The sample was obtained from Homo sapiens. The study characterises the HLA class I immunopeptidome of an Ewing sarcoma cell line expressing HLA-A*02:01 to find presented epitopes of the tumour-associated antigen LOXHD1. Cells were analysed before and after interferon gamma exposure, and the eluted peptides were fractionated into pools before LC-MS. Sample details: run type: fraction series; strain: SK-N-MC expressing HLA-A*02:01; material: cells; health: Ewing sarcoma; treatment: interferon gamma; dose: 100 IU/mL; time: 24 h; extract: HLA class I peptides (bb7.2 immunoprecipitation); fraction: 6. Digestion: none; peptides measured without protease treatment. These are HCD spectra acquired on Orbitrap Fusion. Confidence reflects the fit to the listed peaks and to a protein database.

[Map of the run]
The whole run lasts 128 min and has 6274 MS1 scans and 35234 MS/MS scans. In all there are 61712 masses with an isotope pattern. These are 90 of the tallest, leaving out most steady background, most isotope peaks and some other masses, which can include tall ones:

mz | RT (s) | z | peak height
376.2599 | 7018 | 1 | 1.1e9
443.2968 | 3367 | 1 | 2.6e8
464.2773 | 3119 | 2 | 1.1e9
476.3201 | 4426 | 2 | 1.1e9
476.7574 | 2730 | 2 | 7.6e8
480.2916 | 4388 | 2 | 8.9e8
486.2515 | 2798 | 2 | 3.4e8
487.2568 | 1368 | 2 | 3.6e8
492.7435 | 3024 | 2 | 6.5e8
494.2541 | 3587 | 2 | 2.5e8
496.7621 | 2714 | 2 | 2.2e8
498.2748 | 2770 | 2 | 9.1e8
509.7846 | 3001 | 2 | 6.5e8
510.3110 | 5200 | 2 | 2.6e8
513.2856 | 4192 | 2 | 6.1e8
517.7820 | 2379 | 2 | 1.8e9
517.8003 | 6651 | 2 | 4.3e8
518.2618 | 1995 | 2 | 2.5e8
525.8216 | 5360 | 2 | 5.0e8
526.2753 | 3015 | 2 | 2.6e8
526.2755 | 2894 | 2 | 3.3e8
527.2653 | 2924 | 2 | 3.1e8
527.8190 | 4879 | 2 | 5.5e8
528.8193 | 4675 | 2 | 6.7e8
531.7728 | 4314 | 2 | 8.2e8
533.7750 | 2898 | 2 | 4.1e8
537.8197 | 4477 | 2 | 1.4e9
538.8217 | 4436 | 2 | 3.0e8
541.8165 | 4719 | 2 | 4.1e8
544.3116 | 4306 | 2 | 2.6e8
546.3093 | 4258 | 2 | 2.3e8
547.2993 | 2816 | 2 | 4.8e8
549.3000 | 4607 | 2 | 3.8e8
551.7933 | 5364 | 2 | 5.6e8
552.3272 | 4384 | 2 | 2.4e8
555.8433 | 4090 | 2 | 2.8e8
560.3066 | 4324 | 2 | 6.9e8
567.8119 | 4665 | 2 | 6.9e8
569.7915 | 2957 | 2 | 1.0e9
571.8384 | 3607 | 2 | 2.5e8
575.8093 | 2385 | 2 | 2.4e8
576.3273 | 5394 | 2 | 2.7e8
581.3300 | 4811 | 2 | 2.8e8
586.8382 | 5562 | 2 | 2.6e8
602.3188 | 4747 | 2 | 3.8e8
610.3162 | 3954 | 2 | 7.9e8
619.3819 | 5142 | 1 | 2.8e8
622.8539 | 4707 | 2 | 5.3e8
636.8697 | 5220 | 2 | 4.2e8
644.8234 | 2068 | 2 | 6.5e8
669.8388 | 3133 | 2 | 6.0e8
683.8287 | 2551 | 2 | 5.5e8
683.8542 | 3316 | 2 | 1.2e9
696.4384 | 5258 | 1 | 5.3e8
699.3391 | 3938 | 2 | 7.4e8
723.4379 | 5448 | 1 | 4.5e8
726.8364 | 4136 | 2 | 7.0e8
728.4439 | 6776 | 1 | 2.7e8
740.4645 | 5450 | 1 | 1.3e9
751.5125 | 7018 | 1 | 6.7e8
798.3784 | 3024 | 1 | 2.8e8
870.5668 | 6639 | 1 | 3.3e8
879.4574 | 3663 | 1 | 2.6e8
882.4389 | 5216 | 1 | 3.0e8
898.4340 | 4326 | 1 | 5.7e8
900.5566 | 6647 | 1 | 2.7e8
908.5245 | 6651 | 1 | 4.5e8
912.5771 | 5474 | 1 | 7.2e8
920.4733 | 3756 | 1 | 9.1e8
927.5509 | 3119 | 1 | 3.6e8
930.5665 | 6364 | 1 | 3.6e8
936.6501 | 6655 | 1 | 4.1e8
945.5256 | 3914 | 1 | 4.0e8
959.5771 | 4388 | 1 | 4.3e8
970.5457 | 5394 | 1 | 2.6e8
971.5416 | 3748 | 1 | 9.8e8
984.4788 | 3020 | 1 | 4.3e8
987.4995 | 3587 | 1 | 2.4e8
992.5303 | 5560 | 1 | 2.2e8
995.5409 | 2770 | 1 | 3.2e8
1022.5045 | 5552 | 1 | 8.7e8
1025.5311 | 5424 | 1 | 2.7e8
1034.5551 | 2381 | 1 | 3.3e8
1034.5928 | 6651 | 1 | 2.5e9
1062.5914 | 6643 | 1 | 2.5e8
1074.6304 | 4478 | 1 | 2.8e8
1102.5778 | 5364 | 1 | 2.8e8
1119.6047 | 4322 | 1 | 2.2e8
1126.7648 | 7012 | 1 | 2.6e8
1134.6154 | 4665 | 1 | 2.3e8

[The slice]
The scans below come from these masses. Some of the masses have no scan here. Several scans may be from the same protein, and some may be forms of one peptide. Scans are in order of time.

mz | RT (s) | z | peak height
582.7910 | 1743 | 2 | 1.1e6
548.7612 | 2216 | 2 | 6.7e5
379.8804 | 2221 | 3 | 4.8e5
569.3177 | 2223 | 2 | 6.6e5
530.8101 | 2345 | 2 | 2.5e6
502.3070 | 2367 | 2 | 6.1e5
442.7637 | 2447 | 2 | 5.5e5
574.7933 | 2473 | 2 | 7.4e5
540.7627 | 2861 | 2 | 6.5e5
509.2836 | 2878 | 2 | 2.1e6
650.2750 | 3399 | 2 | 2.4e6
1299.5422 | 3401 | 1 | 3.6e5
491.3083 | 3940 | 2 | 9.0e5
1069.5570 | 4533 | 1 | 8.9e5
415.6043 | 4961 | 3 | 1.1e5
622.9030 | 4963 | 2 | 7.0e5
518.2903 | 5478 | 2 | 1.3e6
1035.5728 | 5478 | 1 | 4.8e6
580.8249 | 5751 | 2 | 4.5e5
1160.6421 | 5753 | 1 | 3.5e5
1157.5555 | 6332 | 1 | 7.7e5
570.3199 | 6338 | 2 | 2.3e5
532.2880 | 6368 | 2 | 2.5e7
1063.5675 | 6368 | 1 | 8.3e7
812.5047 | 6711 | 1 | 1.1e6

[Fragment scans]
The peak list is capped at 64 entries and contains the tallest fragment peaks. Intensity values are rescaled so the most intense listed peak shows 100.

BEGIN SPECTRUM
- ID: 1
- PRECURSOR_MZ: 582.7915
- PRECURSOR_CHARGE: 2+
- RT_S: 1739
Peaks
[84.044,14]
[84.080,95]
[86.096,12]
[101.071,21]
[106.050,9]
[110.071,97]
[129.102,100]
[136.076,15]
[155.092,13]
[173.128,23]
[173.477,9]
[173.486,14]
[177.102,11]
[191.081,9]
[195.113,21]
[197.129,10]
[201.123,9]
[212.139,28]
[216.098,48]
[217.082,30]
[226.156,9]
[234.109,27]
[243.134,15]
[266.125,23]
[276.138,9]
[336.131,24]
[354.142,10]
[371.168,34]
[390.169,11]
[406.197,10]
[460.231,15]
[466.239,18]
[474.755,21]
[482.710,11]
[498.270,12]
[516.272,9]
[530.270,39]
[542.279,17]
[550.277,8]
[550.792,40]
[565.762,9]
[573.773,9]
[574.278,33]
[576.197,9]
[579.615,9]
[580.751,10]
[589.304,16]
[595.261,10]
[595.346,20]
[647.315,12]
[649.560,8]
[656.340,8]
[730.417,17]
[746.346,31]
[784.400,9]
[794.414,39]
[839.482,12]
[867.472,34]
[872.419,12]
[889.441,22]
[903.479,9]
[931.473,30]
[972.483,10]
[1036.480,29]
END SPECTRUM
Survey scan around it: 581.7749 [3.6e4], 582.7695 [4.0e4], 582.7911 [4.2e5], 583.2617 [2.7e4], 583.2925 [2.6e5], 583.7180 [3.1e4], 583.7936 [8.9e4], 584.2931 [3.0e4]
Peptide: KM(+15.99)LEYLHQS, 99%
From: AP-4 complex subunit epsilon-1 (AP4E1, Q9UPM8)
Marked peaks: [(84.04, "Imm-E-H2O"), (84.08, "Imm-K-NH3"), (86.10, "Imm-L/I"), (101.07, "Imm-Q"), (106.05, "y1"), (110.07, "Imm-H"), (136.08, "Imm-Y"), (212.14, "b2-CH4SO"), (216.10, "y2-H2O"), (217.08, "y2-NH3"), (234.11, "y2"), (276.14, "b2"), (354.14, "y3-NH3"), (371.17, "y3"), (390.17, "internal-M(+15.99)LE"), (406.20, "internal-LEY"), (466.24, "b7^2"), (530.27, "b8^2"), (550.79, "precursor-CH4SO^2"), (574.28, "precursor-NH3^2"), (647.32, "y5"), (730.42, "b6-CH4SO"), (794.41, "b6"), (867.47, "b7-CH4SO"), (872.42, "y7-NH3"), (889.44, "y7"), (903.48, "a7"), (931.47, "b7"), (972.48, "y8-CH4SO"), (1036.48, "y8")]

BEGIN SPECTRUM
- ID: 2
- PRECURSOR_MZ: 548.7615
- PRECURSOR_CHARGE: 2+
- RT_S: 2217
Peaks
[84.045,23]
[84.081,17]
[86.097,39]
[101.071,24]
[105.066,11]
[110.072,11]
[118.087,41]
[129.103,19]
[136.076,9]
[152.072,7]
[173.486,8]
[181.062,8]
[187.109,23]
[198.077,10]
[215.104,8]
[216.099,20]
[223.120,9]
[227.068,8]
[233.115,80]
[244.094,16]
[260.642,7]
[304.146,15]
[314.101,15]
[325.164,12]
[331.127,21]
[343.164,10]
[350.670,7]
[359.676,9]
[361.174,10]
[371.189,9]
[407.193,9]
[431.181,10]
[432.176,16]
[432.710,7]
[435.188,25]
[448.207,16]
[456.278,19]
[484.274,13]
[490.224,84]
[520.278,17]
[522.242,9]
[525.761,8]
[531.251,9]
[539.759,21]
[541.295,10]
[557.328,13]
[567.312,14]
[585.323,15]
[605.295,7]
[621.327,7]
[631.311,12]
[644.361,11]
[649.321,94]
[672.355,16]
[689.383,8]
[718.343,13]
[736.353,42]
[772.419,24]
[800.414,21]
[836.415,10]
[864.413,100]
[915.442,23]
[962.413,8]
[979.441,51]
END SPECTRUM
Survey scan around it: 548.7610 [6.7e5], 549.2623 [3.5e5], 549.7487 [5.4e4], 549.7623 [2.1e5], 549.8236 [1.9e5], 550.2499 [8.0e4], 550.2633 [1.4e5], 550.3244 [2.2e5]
Peptide: RM(+15.99)MITSQDV, 90% or RMM(+15.99)ITSQDV, 10%
The fragments leave the site open.
From: Cytochrome c oxidase subunit 2 (MT-CO2, P00403)
Marked peaks under the best match: [(84.05, "Imm-Q-NH3"), (86.10, "Imm-L/I"), (101.07, "Imm-Q"), (118.09, "y1"), (215.10, "y2-H2O"), (216.10, "internal-SQ"), (233.12, "y2"), (244.09, "internal-QD"), (304.15, "b2"), (325.16, "b5^2"), (331.13, "internal-SQD"), (343.16, "y3-H2O"), (359.68, "b6-H2O^2"), (361.17, "y3"), (371.19, "b3-CH4SO"), (407.19, "a3"), (431.18, "y4-NH3"), (432.18, "internal-TSQD"), (432.71, "b7^2"), (435.19, "b3"), (448.21, "y4"), (484.27, "b4-CH4SO"), (490.22, "b8^2"), (531.25, "b4-NH3"), (539.76, "precursor-H2O^2"), (585.32, "b5-CH4SO"), (621.33, "a5"), (631.31, "b5-H2O"), (649.32, "b5"), (672.36, "b6-CH4SO"), (718.34, "b6-H2O"), (736.35, "b6"), (800.41, "b7-CH4SO"), (836.42, "a7"), (864.41, "b7"), (915.44, "b8-CH4SO"), (962.41, "b8-NH3"), (979.44, "b8")]

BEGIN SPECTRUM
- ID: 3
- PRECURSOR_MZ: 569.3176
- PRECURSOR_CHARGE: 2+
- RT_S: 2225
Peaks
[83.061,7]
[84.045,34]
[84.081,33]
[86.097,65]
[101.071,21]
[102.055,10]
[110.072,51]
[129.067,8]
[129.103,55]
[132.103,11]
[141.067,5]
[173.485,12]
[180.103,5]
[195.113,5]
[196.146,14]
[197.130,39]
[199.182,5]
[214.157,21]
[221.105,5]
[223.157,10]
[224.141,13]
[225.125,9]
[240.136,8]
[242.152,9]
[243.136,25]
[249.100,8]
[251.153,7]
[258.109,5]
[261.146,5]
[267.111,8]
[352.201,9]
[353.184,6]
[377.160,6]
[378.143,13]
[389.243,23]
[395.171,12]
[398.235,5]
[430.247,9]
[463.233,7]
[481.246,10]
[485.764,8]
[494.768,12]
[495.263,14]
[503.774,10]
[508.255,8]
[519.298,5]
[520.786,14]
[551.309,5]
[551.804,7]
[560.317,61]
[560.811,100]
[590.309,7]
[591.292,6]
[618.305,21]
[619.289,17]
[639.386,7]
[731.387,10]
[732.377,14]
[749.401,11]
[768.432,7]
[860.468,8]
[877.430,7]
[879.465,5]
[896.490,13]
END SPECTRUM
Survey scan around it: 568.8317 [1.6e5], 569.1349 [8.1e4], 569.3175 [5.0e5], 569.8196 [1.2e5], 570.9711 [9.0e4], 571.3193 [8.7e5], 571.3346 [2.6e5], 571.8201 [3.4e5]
Peptide: QLQEHIKEL, 99%
From: Histone deacetylase 9 (HDAC9, Q9UKV0)
Marked peaks: [(84.05, "Imm-E-H2O"), (84.08, "Imm-K-NH3"), (86.10, "Imm-L/I"), (101.07, "a1"), (102.06, "Imm-E"), (110.07, "Imm-H"), (132.10, "y1"), (214.16, "a2"), (223.16, "internal-HI-CO"), (224.14, "b2-H2O"), (225.13, "b2-NH3"), (242.15, "b2"), (243.14, "y2-H2O"), (249.10, "internal-EH-H2O"), (251.15, "internal-HI"), (258.11, "internal-QE"), (261.15, "y2"), (267.11, "internal-EH"), (352.20, "b3-H2O"), (353.18, "b3-NH3"), (377.16, "internal-QEH-H2O"), (389.24, "y3"), (395.17, "internal-QEH"), (430.25, "b7-H2O^2"), (481.25, "b4-H2O"), (494.77, "b8-H2O^2"), (495.26, "b8-NH3^2"), (503.77, "b8^2"), (508.26, "internal-LQEH"), (560.32, "precursor-H2O^2"), (560.81, "precursor-NH3^2"), (618.31, "b5-H2O"), (619.29, "b5-NH3"), (639.39, "y5"), (731.39, "b6-H2O"), (732.38, "b6-NH3"), (749.40, "b6"), (768.43, "y6"), (860.47, "b7-NH3"), (879.47, "y7-NH3"), (896.49, "y7")]

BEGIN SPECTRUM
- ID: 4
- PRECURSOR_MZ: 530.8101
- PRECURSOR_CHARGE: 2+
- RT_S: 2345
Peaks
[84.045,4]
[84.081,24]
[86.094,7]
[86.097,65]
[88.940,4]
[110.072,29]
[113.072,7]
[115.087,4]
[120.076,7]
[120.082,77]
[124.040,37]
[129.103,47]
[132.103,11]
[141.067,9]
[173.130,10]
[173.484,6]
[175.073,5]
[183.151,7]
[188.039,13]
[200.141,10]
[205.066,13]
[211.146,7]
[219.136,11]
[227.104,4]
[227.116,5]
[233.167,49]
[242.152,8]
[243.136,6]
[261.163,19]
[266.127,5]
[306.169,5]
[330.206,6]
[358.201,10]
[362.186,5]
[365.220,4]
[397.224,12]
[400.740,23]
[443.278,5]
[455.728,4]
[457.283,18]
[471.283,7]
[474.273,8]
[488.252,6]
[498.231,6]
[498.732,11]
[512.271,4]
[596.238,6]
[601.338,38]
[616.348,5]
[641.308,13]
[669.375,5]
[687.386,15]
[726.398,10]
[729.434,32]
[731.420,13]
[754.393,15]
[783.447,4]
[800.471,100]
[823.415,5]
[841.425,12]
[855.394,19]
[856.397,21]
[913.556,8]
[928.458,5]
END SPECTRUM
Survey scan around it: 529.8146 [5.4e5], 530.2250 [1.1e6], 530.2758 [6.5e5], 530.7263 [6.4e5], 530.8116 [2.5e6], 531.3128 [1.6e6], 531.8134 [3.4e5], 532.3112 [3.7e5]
Peptide: FLAKSRPEL, 99%
From: E3 ubiquitin/ISG15 ligase TRIM25 (TRIM25, Q14258)
Marked peaks: [(84.05, "Imm-E-H2O"), (84.08, "Imm-K-NH3"), (86.10, "Imm-L/I"), (120.08, "Imm-F"), (132.10, "y1"), (200.14, "internal-AK"), (227.10, "internal-PE"), (233.17, "a2"), (243.14, "y2-H2O"), (261.16, "b2"), (358.20, "y3"), (365.22, "y6^2"), (443.28, "internal-AKSR"), (457.28, "y8^2"), (601.34, "y5"), (729.43, "y6"), (913.56, "y8")]

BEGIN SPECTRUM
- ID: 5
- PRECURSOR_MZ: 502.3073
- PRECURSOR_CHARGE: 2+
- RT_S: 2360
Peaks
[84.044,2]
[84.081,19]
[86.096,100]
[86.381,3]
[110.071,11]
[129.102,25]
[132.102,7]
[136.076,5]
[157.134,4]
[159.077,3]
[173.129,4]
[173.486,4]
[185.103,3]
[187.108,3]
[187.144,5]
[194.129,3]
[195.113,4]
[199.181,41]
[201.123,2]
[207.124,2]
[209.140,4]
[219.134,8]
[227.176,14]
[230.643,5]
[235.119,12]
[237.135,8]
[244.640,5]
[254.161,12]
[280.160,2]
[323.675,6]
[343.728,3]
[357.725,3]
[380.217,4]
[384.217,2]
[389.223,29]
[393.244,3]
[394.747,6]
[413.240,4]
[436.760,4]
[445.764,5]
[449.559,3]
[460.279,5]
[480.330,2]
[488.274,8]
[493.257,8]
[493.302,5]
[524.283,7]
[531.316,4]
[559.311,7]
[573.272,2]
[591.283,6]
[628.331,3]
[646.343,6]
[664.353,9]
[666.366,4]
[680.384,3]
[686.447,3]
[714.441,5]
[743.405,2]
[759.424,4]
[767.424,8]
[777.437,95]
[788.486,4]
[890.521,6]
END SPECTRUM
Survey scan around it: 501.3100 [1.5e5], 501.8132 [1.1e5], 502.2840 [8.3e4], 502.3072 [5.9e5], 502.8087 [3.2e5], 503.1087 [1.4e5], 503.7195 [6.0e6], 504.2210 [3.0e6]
Peptide: ILPRPHASI, 99%
From: ATP-dependent RNA helicase A (DHX9, Q08211)
Marked peaks: [(86.10, "Imm-L/I"), (110.07, "Imm-H"), (132.10, "y1"), (159.08, "internal-AS"), (199.18, "a2"), (201.12, "y2-H2O"), (207.12, "internal-PH-CO"), (219.13, "y2"), (227.18, "b2"), (235.12, "internal-PH"), (254.16, "internal-PR"), (357.73, "b6^2"), (380.22, "y7-H2O^2"), (389.22, "y7^2"), (393.24, "b7^2"), (436.76, "b8^2"), (445.76, "y8^2"), (480.33, "b4"), (488.27, "internal-PRPH"), (493.30, "precursor-H2O^2"), (524.28, "y5"), (559.31, "internal-PRPHA"), (646.34, "internal-PRPHAS"), (680.38, "y6"), (686.45, "a6"), (714.44, "b6"), (759.42, "y7-H2O"), (777.44, "y7"), (890.52, "y8")]

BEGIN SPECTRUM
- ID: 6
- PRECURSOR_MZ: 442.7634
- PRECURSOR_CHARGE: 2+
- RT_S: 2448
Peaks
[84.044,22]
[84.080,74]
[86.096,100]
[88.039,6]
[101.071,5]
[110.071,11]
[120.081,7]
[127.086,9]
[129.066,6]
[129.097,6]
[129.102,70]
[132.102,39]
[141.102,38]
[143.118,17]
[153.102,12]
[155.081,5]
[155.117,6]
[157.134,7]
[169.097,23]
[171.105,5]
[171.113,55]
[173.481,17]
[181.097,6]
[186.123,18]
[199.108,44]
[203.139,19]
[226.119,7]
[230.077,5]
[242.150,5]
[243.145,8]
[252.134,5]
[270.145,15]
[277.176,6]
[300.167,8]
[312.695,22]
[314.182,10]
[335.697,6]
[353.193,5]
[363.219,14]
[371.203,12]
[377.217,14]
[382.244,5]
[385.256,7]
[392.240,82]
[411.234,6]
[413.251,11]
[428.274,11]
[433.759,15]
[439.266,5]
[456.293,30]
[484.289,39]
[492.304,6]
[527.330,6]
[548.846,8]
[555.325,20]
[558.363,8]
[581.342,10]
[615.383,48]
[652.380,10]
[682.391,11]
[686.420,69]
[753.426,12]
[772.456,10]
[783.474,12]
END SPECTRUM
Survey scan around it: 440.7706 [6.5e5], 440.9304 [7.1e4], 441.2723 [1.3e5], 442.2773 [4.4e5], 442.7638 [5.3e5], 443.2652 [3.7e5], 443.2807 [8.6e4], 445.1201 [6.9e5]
Peptide: TPAGGKGLAL, 99%
From: Grainyhead-like protein 3 homolog (GRHL3, Q8TE85)
Marked peaks: [(84.08, "Imm-K-NH3"), (86.10, "Imm-L/I"), (101.07, "internal-AG-CO"), (129.07, "internal-AG"), (132.10, "y1"), (141.10, "internal-PA-CO"), (169.10, "internal-PA"), (171.11, "a2"), (181.10, "b2-H2O"), (186.12, "internal-GK"), (199.11, "b2"), (203.14, "y2"), (226.12, "internal-PAG"), (242.15, "a3"), (243.15, "internal-GGK"), (252.13, "b3-H2O"), (270.15, "b3"), (300.17, "internal-GGKG"), (314.18, "internal-AGGK"), (377.22, "b9^2"), (392.24, "y9^2"), (411.23, "internal-PAGGK"), (433.76, "precursor-H2O^2"), (558.36, "y6"), (615.38, "y7"), (682.39, "b8"), (686.42, "y8"), (753.43, "b9"), (783.47, "y9")]

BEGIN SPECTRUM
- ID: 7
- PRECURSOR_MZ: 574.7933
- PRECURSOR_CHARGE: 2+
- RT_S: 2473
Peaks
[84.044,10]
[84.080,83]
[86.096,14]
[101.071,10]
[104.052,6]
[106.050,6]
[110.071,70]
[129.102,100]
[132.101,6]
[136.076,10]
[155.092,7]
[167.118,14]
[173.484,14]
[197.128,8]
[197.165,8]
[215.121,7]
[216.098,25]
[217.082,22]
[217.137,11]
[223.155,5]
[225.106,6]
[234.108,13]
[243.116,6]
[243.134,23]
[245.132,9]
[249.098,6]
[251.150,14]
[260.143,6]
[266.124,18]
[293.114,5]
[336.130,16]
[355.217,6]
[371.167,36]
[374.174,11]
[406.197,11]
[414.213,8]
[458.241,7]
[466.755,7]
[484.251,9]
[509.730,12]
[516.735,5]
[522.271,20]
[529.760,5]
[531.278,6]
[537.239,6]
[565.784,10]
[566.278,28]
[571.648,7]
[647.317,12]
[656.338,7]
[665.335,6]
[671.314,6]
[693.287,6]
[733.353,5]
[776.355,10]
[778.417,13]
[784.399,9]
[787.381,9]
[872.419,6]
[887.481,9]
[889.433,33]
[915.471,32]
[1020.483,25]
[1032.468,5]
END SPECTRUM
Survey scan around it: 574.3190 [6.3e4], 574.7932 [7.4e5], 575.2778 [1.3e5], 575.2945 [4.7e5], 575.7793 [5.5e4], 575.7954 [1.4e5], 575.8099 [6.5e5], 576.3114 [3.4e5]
Compared with scan 1, this peptide measures about 16.00 Da lighter. The peaks in common include that scan's y1, y2, y3, y5 and y7. Shifted by that mass, divided by the ion's charge: that scan's b2 to 260.14, b6 to 778.42, b7 to 915.47, b7^2 to 458.24, b8^2 to 522.27.
Peptide: KMLEYLHQS, 99%
From: AP-4 complex subunit epsilon-1 (AP4E1, Q9UPM8)
Marked peaks: [(84.04, "Imm-E-H2O"), (84.08, "Imm-K-NH3"), (86.10, "Imm-L/I"), (101.07, "Imm-Q"), (104.05, "Imm-M"), (106.05, "y1"), (110.07, "Imm-H"), (136.08, "Imm-Y"), (216.10, "y2-H2O"), (217.08, "y2-NH3"), (217.14, "internal-ML-CO"), (223.16, "internal-LH-CO"), (234.11, "y2"), (243.12, "b2-NH3"), (243.13, "internal-LE"), (245.13, "internal-ML"), (251.15, "internal-LH"), (260.14, "b2"), (266.12, "internal-HQ"), (293.11, "internal-EY"), (355.22, "b3-H2O"), (371.17, "y3"), (374.17, "internal-MLE"), (406.20, "internal-LEY"), (414.21, "internal-YLH"), (458.24, "b7^2"), (484.25, "y4"), (522.27, "b8^2"), (537.24, "internal-MLEY"), (565.78, "precursor-H2O^2"), (566.28, "precursor-NH3^2"), (647.32, "y5"), (665.34, "b5"), (776.36, "y6"), (778.42, "b6"), (872.42, "y7-NH3"), (887.48, "a7"), (889.43, "y7"), (915.47, "b7"), (1020.48, "y8")]

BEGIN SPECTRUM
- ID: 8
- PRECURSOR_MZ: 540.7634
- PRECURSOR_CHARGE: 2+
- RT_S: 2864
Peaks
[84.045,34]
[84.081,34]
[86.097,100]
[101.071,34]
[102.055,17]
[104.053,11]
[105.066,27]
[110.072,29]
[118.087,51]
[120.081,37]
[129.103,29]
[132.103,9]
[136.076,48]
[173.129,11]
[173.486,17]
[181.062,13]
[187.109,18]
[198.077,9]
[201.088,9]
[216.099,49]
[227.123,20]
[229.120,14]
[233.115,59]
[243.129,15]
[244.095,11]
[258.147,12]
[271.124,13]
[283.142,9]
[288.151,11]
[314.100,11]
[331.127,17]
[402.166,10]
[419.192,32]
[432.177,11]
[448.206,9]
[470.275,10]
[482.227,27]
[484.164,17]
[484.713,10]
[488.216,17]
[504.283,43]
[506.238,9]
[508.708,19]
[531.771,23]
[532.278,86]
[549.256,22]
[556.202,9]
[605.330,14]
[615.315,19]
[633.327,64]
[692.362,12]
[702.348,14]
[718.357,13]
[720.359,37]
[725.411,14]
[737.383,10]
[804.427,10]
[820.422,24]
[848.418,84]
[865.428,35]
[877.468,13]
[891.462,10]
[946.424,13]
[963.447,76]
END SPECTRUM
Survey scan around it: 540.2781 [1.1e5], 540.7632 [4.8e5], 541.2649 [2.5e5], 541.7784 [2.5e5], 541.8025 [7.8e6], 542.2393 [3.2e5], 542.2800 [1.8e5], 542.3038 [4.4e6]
Against scan 2, the neutral mass is about 16.00 Da lighter. Shared peaks include scan 2's y1, y2 and y4. Shifted by that mass: that scan's b2 to 288.15, b3 to 419.19, b5 to 633.33, b6 to 720.36, b7 to 848.42.
Peptide: RMMITSQDV, 99%
From: Cytochrome c oxidase subunit 2 (MT-CO2, P00403)
Marked peaks: [(84.05, "Imm-Q-NH3"), (86.10, "Imm-L/I"), (101.07, "Imm-Q"), (104.05, "Imm-M"), (118.09, "y1"), (216.10, "internal-SQ"), (233.12, "y2"), (244.10, "internal-QD"), (271.12, "b2-NH3"), (288.15, "b2"), (331.13, "internal-SQD"), (402.17, "b3-NH3"), (419.19, "b3"), (432.18, "internal-TSQD"), (448.21, "y4"), (482.23, "b8^2"), (504.28, "a4"), (532.28, "b4"), (549.26, "y5"), (605.33, "a5"), (615.32, "b5-H2O"), (633.33, "b5"), (692.36, "a6"), (702.35, "b6-H2O"), (720.36, "b6"), (820.42, "a7"), (848.42, "b7"), (946.42, "b8-NH3"), (963.45, "b8")]

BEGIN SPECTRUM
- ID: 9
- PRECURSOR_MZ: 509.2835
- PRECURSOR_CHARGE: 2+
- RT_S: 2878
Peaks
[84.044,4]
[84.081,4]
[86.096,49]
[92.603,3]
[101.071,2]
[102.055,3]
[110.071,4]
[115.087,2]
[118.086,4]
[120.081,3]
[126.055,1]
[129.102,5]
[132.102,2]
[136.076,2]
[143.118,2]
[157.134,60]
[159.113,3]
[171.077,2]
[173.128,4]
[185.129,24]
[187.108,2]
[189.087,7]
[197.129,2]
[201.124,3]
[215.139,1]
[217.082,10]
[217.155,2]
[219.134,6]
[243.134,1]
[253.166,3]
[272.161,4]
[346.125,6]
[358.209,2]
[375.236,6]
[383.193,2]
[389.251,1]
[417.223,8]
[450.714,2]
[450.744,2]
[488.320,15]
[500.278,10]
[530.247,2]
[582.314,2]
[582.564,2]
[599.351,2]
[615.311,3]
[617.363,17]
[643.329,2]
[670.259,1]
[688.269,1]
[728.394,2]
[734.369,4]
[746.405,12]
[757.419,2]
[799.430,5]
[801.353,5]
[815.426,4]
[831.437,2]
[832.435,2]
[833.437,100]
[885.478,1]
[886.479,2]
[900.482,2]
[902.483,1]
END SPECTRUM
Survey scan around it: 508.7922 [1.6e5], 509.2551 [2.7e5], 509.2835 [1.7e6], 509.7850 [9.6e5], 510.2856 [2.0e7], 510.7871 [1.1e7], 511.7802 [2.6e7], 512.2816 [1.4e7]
Peptide: AISEELRTV, 99%
From: Kinesin-like protein KIF15 (KIF15, Q9NS87)
Marked peaks: [(84.04, "Imm-E-H2O"), (86.10, "Imm-L/I"), (102.06, "Imm-E"), (118.09, "y1"), (157.13, "a2"), (185.13, "b2"), (189.09, "internal-SE-CO"), (201.12, "y2-H2O"), (215.14, "internal-EL-CO"), (217.08, "internal-SE"), (219.13, "y2"), (243.13, "internal-EL"), (272.16, "b3"), (346.13, "internal-SEE"), (358.21, "y3-NH3"), (375.24, "y3"), (383.19, "b4-H2O"), (417.22, "y7^2"), (450.74, "b8^2"), (488.32, "y4"), (500.28, "precursor-H2O^2"), (530.25, "b5"), (599.35, "y5-H2O"), (617.36, "y5"), (643.33, "b6"), (728.39, "y6-H2O"), (746.41, "y6"), (799.43, "b7"), (815.43, "y7-H2O"), (833.44, "y7"), (900.48, "b8")]

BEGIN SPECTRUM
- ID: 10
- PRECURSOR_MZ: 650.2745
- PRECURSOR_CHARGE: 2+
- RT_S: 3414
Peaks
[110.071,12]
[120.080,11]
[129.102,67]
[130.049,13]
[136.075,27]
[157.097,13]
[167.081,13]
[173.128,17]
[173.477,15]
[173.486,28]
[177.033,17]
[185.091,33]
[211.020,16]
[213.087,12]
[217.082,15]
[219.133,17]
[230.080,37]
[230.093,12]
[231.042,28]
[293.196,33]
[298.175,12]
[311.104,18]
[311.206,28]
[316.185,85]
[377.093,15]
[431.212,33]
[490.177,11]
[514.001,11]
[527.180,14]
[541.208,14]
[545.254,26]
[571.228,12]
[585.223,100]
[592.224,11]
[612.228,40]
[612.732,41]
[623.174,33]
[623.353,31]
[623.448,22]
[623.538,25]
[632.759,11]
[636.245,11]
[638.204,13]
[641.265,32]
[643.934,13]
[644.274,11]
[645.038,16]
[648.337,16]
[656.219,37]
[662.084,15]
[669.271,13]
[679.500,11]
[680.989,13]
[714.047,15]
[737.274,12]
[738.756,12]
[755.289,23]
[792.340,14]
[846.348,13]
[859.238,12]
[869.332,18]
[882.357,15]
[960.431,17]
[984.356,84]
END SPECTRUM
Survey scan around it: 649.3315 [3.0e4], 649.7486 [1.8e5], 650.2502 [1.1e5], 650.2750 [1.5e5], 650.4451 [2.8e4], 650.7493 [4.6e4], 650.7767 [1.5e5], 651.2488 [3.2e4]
Peptide: YM(+15.99)TDEVNDPSL, 99%
From: Cytochrome c oxidase subunit 2 (MT-CO2, P00403)
Marked peaks: [(136.08, "Imm-Y"), (219.13, "y2"), (298.18, "y3-H2O"), (311.10, "b2"), (316.19, "y3"), (431.21, "y4"), (527.18, "b4"), (545.25, "y5"), (592.22, "b5-CH4SO"), (638.20, "b5-H2O"), (641.27, "precursor-H2O^2"), (656.22, "b5"), (737.27, "b6-H2O"), (755.29, "b6"), (869.33, "b7"), (984.36, "b8")]

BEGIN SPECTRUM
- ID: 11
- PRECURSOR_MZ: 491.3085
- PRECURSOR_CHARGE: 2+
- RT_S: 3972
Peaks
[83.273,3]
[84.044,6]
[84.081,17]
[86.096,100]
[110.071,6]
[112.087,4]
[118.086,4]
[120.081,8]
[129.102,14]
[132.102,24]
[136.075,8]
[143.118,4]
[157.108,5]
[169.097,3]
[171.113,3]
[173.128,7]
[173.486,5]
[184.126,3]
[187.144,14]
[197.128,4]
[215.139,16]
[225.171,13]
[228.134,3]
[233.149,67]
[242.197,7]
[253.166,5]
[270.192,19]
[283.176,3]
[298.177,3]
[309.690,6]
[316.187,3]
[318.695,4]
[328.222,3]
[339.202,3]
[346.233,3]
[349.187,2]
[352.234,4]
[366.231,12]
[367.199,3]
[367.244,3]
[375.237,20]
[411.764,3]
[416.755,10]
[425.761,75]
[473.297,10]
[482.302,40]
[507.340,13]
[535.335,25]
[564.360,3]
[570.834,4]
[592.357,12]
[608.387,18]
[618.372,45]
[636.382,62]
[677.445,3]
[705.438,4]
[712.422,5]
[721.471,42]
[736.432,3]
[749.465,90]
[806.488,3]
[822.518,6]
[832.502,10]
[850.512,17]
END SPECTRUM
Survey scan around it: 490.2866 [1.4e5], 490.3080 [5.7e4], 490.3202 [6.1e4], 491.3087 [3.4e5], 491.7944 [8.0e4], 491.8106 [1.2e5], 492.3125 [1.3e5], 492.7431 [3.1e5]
Peptide: RLPPATLTL, 99%
From: LYR motif-containing protein 2 (LYRM2, Q9NU23)
Marked peaks: [(86.10, "Imm-L/I"), (112.09, "Imm-R-NH3"), (132.10, "y1"), (169.10, "internal-PA"), (215.14, "y2-H2O"), (233.15, "y2"), (242.20, "a2"), (253.17, "b2-NH3"), (270.19, "b2"), (298.18, "internal-TLT-H2O"), (309.69, "b6-H2O^2"), (316.19, "internal-TLT"), (318.70, "b6^2"), (328.22, "y3-H2O"), (346.23, "y3"), (366.23, "b7-H2O^2"), (367.20, "internal-PPAT"), (367.24, "b3"), (375.24, "b7^2"), (416.76, "b8-H2O^2"), (425.76, "b8^2"), (482.30, "precursor-H2O^2"), (507.34, "a5"), (535.34, "b5"), (608.39, "a6"), (618.37, "b6-H2O"), (636.38, "b6"), (712.42, "y7"), (721.47, "a7"), (749.47, "b7"), (822.52, "a8"), (832.50, "b8-H2O"), (850.51, "b8")]

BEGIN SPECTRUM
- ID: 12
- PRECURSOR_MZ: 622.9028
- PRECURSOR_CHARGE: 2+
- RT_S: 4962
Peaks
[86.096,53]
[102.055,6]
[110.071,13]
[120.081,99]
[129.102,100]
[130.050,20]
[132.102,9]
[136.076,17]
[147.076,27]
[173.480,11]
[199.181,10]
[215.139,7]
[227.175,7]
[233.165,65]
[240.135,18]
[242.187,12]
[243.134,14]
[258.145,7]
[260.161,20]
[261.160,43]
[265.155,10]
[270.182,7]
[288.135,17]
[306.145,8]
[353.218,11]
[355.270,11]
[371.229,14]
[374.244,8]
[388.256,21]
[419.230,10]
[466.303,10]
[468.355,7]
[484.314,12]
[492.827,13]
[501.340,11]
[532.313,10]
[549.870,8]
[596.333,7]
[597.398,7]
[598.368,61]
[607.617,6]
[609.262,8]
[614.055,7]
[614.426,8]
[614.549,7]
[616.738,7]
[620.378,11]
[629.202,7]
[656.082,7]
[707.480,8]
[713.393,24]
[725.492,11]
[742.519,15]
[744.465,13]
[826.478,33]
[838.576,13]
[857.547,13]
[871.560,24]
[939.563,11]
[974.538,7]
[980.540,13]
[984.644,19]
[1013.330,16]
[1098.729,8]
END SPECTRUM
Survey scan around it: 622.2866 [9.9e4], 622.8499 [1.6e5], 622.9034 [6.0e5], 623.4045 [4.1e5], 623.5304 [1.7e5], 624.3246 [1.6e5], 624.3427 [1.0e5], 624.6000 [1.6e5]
Peptide: FLIEKLIKLQ, 99%
From: Transmembrane channel-like protein 5 (TMC5, Q6UXY8)
Marked peaks: [(86.10, "Imm-L/I"), (102.06, "Imm-E"), (120.08, "Imm-F"), (130.05, "y1-NH3"), (147.08, "y1"), (199.18, "internal-LI-CO"), (227.18, "internal-LI"), (233.17, "a2"), (240.14, "internal-EK-H2O"), (242.19, "internal-KL"), (243.13, "y2-NH3"), (258.15, "internal-EK"), (260.16, "y2"), (261.16, "b2"), (355.27, "internal-KLI"), (371.23, "y3-NH3"), (374.24, "b3"), (388.26, "y3"), (468.36, "internal-LIKL"), (484.31, "y4-NH3"), (492.83, "y8^2"), (501.34, "y4"), (549.87, "b9^2"), (597.40, "y5-NH3"), (614.43, "y5"), (725.49, "y6-NH3"), (742.52, "y6"), (744.47, "b6"), (857.55, "b7"), (871.56, "y7"), (984.64, "y8"), (1098.73, "b9")]

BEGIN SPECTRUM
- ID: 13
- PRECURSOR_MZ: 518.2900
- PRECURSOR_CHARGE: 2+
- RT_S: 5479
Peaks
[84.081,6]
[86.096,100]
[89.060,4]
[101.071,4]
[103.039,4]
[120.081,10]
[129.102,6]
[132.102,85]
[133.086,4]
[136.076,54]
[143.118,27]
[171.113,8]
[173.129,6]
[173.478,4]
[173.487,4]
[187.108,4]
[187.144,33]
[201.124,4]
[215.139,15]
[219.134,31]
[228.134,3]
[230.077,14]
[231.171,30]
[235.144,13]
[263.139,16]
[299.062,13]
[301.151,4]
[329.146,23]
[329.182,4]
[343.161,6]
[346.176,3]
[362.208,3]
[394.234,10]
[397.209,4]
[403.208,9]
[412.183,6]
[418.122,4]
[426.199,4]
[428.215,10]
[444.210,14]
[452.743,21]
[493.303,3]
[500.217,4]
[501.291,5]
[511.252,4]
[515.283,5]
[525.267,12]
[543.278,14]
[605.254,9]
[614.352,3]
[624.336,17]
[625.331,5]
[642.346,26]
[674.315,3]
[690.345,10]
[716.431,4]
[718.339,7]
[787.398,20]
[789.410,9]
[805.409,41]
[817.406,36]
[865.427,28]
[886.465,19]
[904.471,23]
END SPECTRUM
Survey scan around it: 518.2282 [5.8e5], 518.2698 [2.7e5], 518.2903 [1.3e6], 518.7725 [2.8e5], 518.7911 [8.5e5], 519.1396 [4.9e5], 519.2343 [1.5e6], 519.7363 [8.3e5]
Peptide: TINDVVYVI, 99%
From: ATP-dependent RNA helicase A (DHX9, Q08211)
Marked peaks: [(86.10, "Imm-L/I"), (132.10, "y1"), (136.08, "Imm-Y"), (187.14, "a2"), (215.14, "b2"), (228.13, "internal-IN"), (230.08, "internal-ND"), (231.17, "y2"), (235.14, "internal-VY-CO"), (263.14, "internal-VY"), (329.15, "internal-NDV"), (329.18, "b3"), (343.16, "internal-IND"), (362.21, "internal-VVY"), (394.23, "y3"), (426.20, "b4-H2O"), (428.22, "internal-NDVV"), (444.21, "b4"), (493.30, "y4"), (515.28, "a5"), (525.27, "b5-H2O"), (543.28, "b5"), (614.35, "a6"), (624.34, "b6-H2O"), (642.35, "b6"), (787.40, "b7-H2O"), (805.41, "b7"), (886.47, "b8-H2O"), (904.47, "b8")]

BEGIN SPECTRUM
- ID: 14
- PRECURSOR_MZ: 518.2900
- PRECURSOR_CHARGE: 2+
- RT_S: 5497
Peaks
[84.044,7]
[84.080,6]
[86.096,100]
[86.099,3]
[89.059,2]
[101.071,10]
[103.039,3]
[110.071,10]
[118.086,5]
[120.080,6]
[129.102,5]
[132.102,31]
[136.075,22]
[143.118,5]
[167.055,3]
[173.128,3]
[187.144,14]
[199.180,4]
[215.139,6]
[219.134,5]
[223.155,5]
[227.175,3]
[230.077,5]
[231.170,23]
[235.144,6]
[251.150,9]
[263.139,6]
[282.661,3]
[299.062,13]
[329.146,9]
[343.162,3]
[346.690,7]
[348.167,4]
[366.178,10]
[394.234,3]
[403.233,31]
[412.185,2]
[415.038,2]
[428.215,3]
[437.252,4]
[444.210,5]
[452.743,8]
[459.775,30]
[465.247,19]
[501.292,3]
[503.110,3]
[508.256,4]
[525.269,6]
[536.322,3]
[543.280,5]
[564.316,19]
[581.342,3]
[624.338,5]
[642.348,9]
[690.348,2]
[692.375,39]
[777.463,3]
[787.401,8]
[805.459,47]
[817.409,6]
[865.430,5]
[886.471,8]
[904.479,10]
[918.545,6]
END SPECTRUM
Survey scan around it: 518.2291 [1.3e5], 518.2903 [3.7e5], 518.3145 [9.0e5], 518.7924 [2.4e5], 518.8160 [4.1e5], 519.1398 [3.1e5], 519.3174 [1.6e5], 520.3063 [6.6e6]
The same precursor as scan 13 and at about the same time. Recurring here: that scan's b2, b4, b5, b6, b8, y1, y2 and y3.
Peptide: TINDVVYVI, 99%
From: ATP-dependent RNA helicase A (DHX9, Q08211)
Marked peaks: [(86.10, "Imm-L/I"), (132.10, "y1"), (136.08, "Imm-Y"), (187.14, "a2"), (215.14, "b2"), (231.17, "y2"), (329.15, "internal-NDV"), (343.16, "internal-IND"), (394.23, "y3"), (428.22, "internal-NDVV"), (444.21, "b4"), (525.27, "b5-H2O"), (543.28, "b5"), (624.34, "b6-H2O"), (642.35, "b6"), (787.40, "b7-H2O"), (886.47, "b8-H2O"), (904.48, "b8")]

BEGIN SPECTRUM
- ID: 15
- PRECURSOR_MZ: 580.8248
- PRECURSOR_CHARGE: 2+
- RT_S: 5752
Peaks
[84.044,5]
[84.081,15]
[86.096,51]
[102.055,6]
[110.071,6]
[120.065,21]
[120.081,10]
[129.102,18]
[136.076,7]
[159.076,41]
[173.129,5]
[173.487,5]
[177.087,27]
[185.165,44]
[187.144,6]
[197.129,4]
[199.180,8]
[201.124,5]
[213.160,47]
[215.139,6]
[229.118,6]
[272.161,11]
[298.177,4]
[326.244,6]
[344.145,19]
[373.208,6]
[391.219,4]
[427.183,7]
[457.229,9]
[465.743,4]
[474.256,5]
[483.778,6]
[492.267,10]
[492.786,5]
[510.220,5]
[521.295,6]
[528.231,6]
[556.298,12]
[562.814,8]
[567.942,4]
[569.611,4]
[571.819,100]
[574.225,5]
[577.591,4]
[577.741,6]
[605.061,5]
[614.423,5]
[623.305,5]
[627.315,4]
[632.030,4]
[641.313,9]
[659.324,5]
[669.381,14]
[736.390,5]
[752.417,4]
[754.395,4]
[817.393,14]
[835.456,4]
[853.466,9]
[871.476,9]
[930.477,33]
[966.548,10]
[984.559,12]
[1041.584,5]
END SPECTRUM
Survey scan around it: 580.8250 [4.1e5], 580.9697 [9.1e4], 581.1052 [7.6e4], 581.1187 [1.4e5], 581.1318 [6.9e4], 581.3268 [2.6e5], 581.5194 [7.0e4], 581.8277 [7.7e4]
Peptide: VLIDDLTTLGT, 99%
From: 5-taurinomethyluridine-[tRNA] synthase subunit MTO1, mitochondrial (MTO1, Q9Y2Z2)
Marked peaks: [(86.10, "Imm-L/I"), (102.06, "y1-H2O"), (120.07, "y1"), (159.08, "y2-H2O"), (177.09, "y2"), (185.17, "a2"), (187.14, "internal-LT-CO"), (197.13, "internal-LT-H2O"), (201.12, "internal-ID-CO"), (213.16, "b2"), (215.14, "internal-LT"), (229.12, "internal-ID"), (272.16, "y3-H2O"), (326.24, "b3"), (344.15, "internal-IDD"), (373.21, "y4-H2O"), (391.22, "y4"), (457.23, "internal-LIDD"), (474.26, "y5-H2O"), (492.27, "y5"), (556.30, "b5"), (571.82, "precursor-H2O^2"), (669.38, "b6"), (752.42, "b7-H2O"), (817.39, "y8-H2O"), (853.47, "b8-H2O"), (871.48, "b8"), (930.48, "y9-H2O"), (966.55, "b9-H2O"), (984.56, "b9"), (1041.58, "b10")]

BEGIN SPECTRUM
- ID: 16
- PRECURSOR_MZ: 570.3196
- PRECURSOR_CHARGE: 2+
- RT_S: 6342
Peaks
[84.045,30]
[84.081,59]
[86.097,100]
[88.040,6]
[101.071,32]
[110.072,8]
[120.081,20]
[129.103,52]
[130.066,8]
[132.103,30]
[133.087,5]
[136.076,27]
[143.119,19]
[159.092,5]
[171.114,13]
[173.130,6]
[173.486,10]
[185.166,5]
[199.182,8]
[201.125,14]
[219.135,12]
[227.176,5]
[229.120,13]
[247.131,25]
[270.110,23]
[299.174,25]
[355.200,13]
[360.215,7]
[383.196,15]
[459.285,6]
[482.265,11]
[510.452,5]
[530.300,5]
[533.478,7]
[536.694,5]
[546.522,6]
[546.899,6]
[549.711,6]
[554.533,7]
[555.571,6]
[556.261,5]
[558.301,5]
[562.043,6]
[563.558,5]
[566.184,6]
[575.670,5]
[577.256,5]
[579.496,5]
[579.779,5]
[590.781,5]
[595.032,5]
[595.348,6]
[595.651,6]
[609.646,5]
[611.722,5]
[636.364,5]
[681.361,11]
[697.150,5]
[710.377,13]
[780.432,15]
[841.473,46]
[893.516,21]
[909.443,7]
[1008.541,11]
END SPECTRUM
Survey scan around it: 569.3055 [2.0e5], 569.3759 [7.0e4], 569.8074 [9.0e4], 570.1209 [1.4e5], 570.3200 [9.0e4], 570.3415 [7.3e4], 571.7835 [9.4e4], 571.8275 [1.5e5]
Peptide: GLQPGDIVLDL, 99%
From: 5-cytosine rRNA methyltransferase NSUN4 (NSUN4, Q96CB9)
Marked peaks: [(84.05, "Imm-Q-NH3"), (86.10, "Imm-L/I"), (88.04, "Imm-D"), (101.07, "Imm-Q"), (132.10, "y1"), (143.12, "a2"), (171.11, "b2"), (229.12, "y2-H2O"), (247.13, "y2"), (270.11, "internal-PGD"), (299.17, "b3"), (360.22, "y3"), (383.20, "internal-PGDI"), (459.29, "y4"), (482.27, "internal-PGDIV"), (595.35, "internal-PGDIVL"), (681.36, "b7"), (780.43, "b8"), (841.47, "y8"), (893.52, "b9"), (1008.54, "b10")]

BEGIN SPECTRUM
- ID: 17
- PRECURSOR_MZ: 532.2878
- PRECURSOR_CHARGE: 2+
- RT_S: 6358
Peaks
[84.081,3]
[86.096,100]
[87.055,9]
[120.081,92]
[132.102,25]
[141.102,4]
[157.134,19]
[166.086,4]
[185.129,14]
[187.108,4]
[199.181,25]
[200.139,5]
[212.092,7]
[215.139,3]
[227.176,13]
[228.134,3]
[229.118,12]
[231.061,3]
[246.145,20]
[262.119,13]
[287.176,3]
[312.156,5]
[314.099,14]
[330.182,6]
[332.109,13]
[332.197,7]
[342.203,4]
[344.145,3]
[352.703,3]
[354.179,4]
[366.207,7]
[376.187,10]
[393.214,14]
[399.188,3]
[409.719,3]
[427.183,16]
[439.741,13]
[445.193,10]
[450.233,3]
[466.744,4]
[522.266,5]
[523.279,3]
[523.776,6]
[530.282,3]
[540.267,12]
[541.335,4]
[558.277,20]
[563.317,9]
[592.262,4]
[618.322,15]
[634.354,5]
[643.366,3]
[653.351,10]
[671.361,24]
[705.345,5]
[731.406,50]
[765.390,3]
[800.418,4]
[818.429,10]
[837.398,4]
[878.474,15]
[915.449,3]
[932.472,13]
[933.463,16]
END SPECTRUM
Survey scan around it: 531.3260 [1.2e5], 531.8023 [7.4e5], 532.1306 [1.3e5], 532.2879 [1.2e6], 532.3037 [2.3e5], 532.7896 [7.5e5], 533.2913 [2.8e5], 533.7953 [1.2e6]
Peptide: IIDDTIFNL, 99%
From: NPC intracellular cholesterol transporter 1 (NPC1, O15118)
Marked peaks: [(86.10, "Imm-L/I"), (87.06, "Imm-N"), (120.08, "Imm-F"), (132.10, "y1"), (199.18, "a2"), (215.14, "internal-TI"), (227.18, "b2"), (228.13, "y2-H2O"), (229.12, "y2-NH3"), (231.06, "internal-DD"), (246.15, "y2"), (262.12, "internal-FN"), (314.10, "internal-DDT-H2O"), (332.11, "internal-DDT"), (342.20, "b3"), (344.15, "internal-IDD"), (376.19, "y3-NH3"), (393.21, "y3"), (445.19, "internal-IDDT"), (523.28, "precursor-H2O^2"), (523.78, "precursor-NH3^2"), (530.28, "a5"), (540.27, "b5-H2O"), (558.28, "b5"), (643.37, "a6"), (653.35, "b6-H2O"), (671.36, "b6"), (705.35, "y6-NH3"), (800.42, "b7-H2O"), (818.43, "b7"), (837.40, "y7"), (915.45, "b8-NH3"), (932.47, "b8"), (933.46, "y8-NH3")]

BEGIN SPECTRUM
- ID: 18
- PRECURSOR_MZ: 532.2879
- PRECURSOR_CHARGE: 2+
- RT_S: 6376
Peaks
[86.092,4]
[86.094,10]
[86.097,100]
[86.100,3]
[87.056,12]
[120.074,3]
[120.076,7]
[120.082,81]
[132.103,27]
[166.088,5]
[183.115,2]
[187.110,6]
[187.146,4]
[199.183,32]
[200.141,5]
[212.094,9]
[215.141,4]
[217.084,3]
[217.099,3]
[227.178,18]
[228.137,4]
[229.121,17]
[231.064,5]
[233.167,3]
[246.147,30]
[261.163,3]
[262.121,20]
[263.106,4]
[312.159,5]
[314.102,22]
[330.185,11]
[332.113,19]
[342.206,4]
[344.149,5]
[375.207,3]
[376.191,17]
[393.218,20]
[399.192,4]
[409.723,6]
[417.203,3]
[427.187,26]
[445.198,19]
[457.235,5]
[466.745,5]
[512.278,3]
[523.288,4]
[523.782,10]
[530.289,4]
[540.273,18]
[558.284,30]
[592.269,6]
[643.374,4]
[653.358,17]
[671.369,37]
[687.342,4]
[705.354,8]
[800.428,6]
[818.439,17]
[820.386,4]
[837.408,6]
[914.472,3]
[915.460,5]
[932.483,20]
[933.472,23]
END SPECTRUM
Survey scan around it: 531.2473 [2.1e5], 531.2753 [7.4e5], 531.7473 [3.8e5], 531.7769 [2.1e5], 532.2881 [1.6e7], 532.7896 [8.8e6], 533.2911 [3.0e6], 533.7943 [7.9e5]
The same precursor as scan 17 and at about the same time. Recurring here: scan 17's b5, b6, b7, b8, y1, y2, y3 and y7.
Peptide: IIDDTIFNL, 99%
From: NPC intracellular cholesterol transporter 1 (NPC1, O15118)
Marked peaks: [(86.10, "Imm-L/I"), (87.06, "Imm-N"), (120.08, "Imm-F"), (132.10, "y1"), (187.15, "internal-TI-CO"), (199.18, "a2"), (215.14, "internal-TI"), (217.08, "internal-DT"), (227.18, "b2"), (228.14, "y2-H2O"), (229.12, "y2-NH3"), (231.06, "internal-DD"), (233.17, "internal-IF-CO"), (246.15, "y2"), (261.16, "internal-IF"), (262.12, "internal-FN"), (314.10, "internal-DDT-H2O"), (332.11, "internal-DDT"), (342.21, "b3"), (344.15, "internal-IDD"), (375.21, "y3-H2O"), (376.19, "y3-NH3"), (393.22, "y3"), (445.20, "internal-IDDT"), (457.24, "b4"), (523.29, "precursor-H2O^2"), (523.78, "precursor-NH3^2"), (530.29, "a5"), (540.27, "b5-H2O"), (558.28, "b5"), (643.37, "a6"), (653.36, "b6-H2O"), (671.37, "b6"), (705.35, "y6-NH3"), (800.43, "b7-H2O"), (818.44, "b7"), (820.39, "y7-NH3"), (837.41, "y7"), (914.47, "b8-H2O"), (915.46, "b8-NH3"), (932.48, "b8"), (933.47, "y8-NH3")]

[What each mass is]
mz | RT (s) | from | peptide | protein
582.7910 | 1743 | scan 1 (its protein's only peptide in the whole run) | KM(+15.99)LEYLHQS | AP4E1 (rests on one peptide)
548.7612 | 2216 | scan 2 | RM(+15.99)MITSQDV (site uncertain) | MT-CO2
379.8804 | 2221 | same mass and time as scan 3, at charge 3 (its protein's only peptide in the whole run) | QLQEHIKEL | HDAC9 (rests on one peptide)
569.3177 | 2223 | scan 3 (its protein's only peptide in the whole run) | QLQEHIKEL | HDAC9 (rests on one peptide)
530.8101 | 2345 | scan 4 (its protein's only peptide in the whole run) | FLAKSRPEL | TRIM25 (rests on one peptide)
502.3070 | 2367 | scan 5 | ILPRPHASI | DHX9
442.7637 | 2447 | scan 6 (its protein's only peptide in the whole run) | TPAGGKGLAL | GRHL3 (rests on one peptide)
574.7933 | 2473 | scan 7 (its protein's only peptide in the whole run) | KMLEYLHQS | AP4E1 (rests on one peptide)
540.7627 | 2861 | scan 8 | RMMITSQDV | MT-CO2
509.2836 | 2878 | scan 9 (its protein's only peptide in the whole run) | AISEELRTV | KIF15 (rests on one peptide)
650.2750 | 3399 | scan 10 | YM(+15.99)TDEVNDPSL | MT-CO2
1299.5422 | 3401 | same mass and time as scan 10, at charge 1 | YM(+15.99)TDEVNDPSL | MT-CO2
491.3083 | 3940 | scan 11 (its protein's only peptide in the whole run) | RLPPATLTL | LYRM2 (rests on one peptide)
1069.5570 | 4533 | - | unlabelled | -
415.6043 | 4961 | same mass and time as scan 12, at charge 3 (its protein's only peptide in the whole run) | FLIEKLIKLQ | TMC5 (rests on one peptide)
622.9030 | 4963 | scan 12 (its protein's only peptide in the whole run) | FLIEKLIKLQ | TMC5 (rests on one peptide)
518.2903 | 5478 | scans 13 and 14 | TINDVVYVI | DHX9
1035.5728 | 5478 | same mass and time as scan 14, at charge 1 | TINDVVYVI | DHX9
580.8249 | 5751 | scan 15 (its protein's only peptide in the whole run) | VLIDDLTTLGT | MTO1 (rests on one peptide)
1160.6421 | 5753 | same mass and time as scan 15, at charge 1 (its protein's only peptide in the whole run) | VLIDDLTTLGT | MTO1 (rests on one peptide)
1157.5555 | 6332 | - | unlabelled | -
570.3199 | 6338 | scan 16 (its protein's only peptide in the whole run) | GLQPGDIVLDL | NSUN4 (rests on one peptide)
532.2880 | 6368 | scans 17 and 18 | IIDDTIFNL | NPC1
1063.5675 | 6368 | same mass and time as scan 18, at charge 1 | IIDDTIFNL | NPC1
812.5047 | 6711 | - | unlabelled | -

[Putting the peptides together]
- Scans 2, 8 and 10: 2 peptides of Cytochrome c oxidase subunit 2 (MT-CO2, P00403). These scans cover residues 85-95 and 151-159 of its 227 residues.
- Scans 5, 13 and 14: 2 peptides of ATP-dependent RNA helicase A (DHX9, Q08211). These scans cover residues 478-486 and 721-729 of its 1270 residues.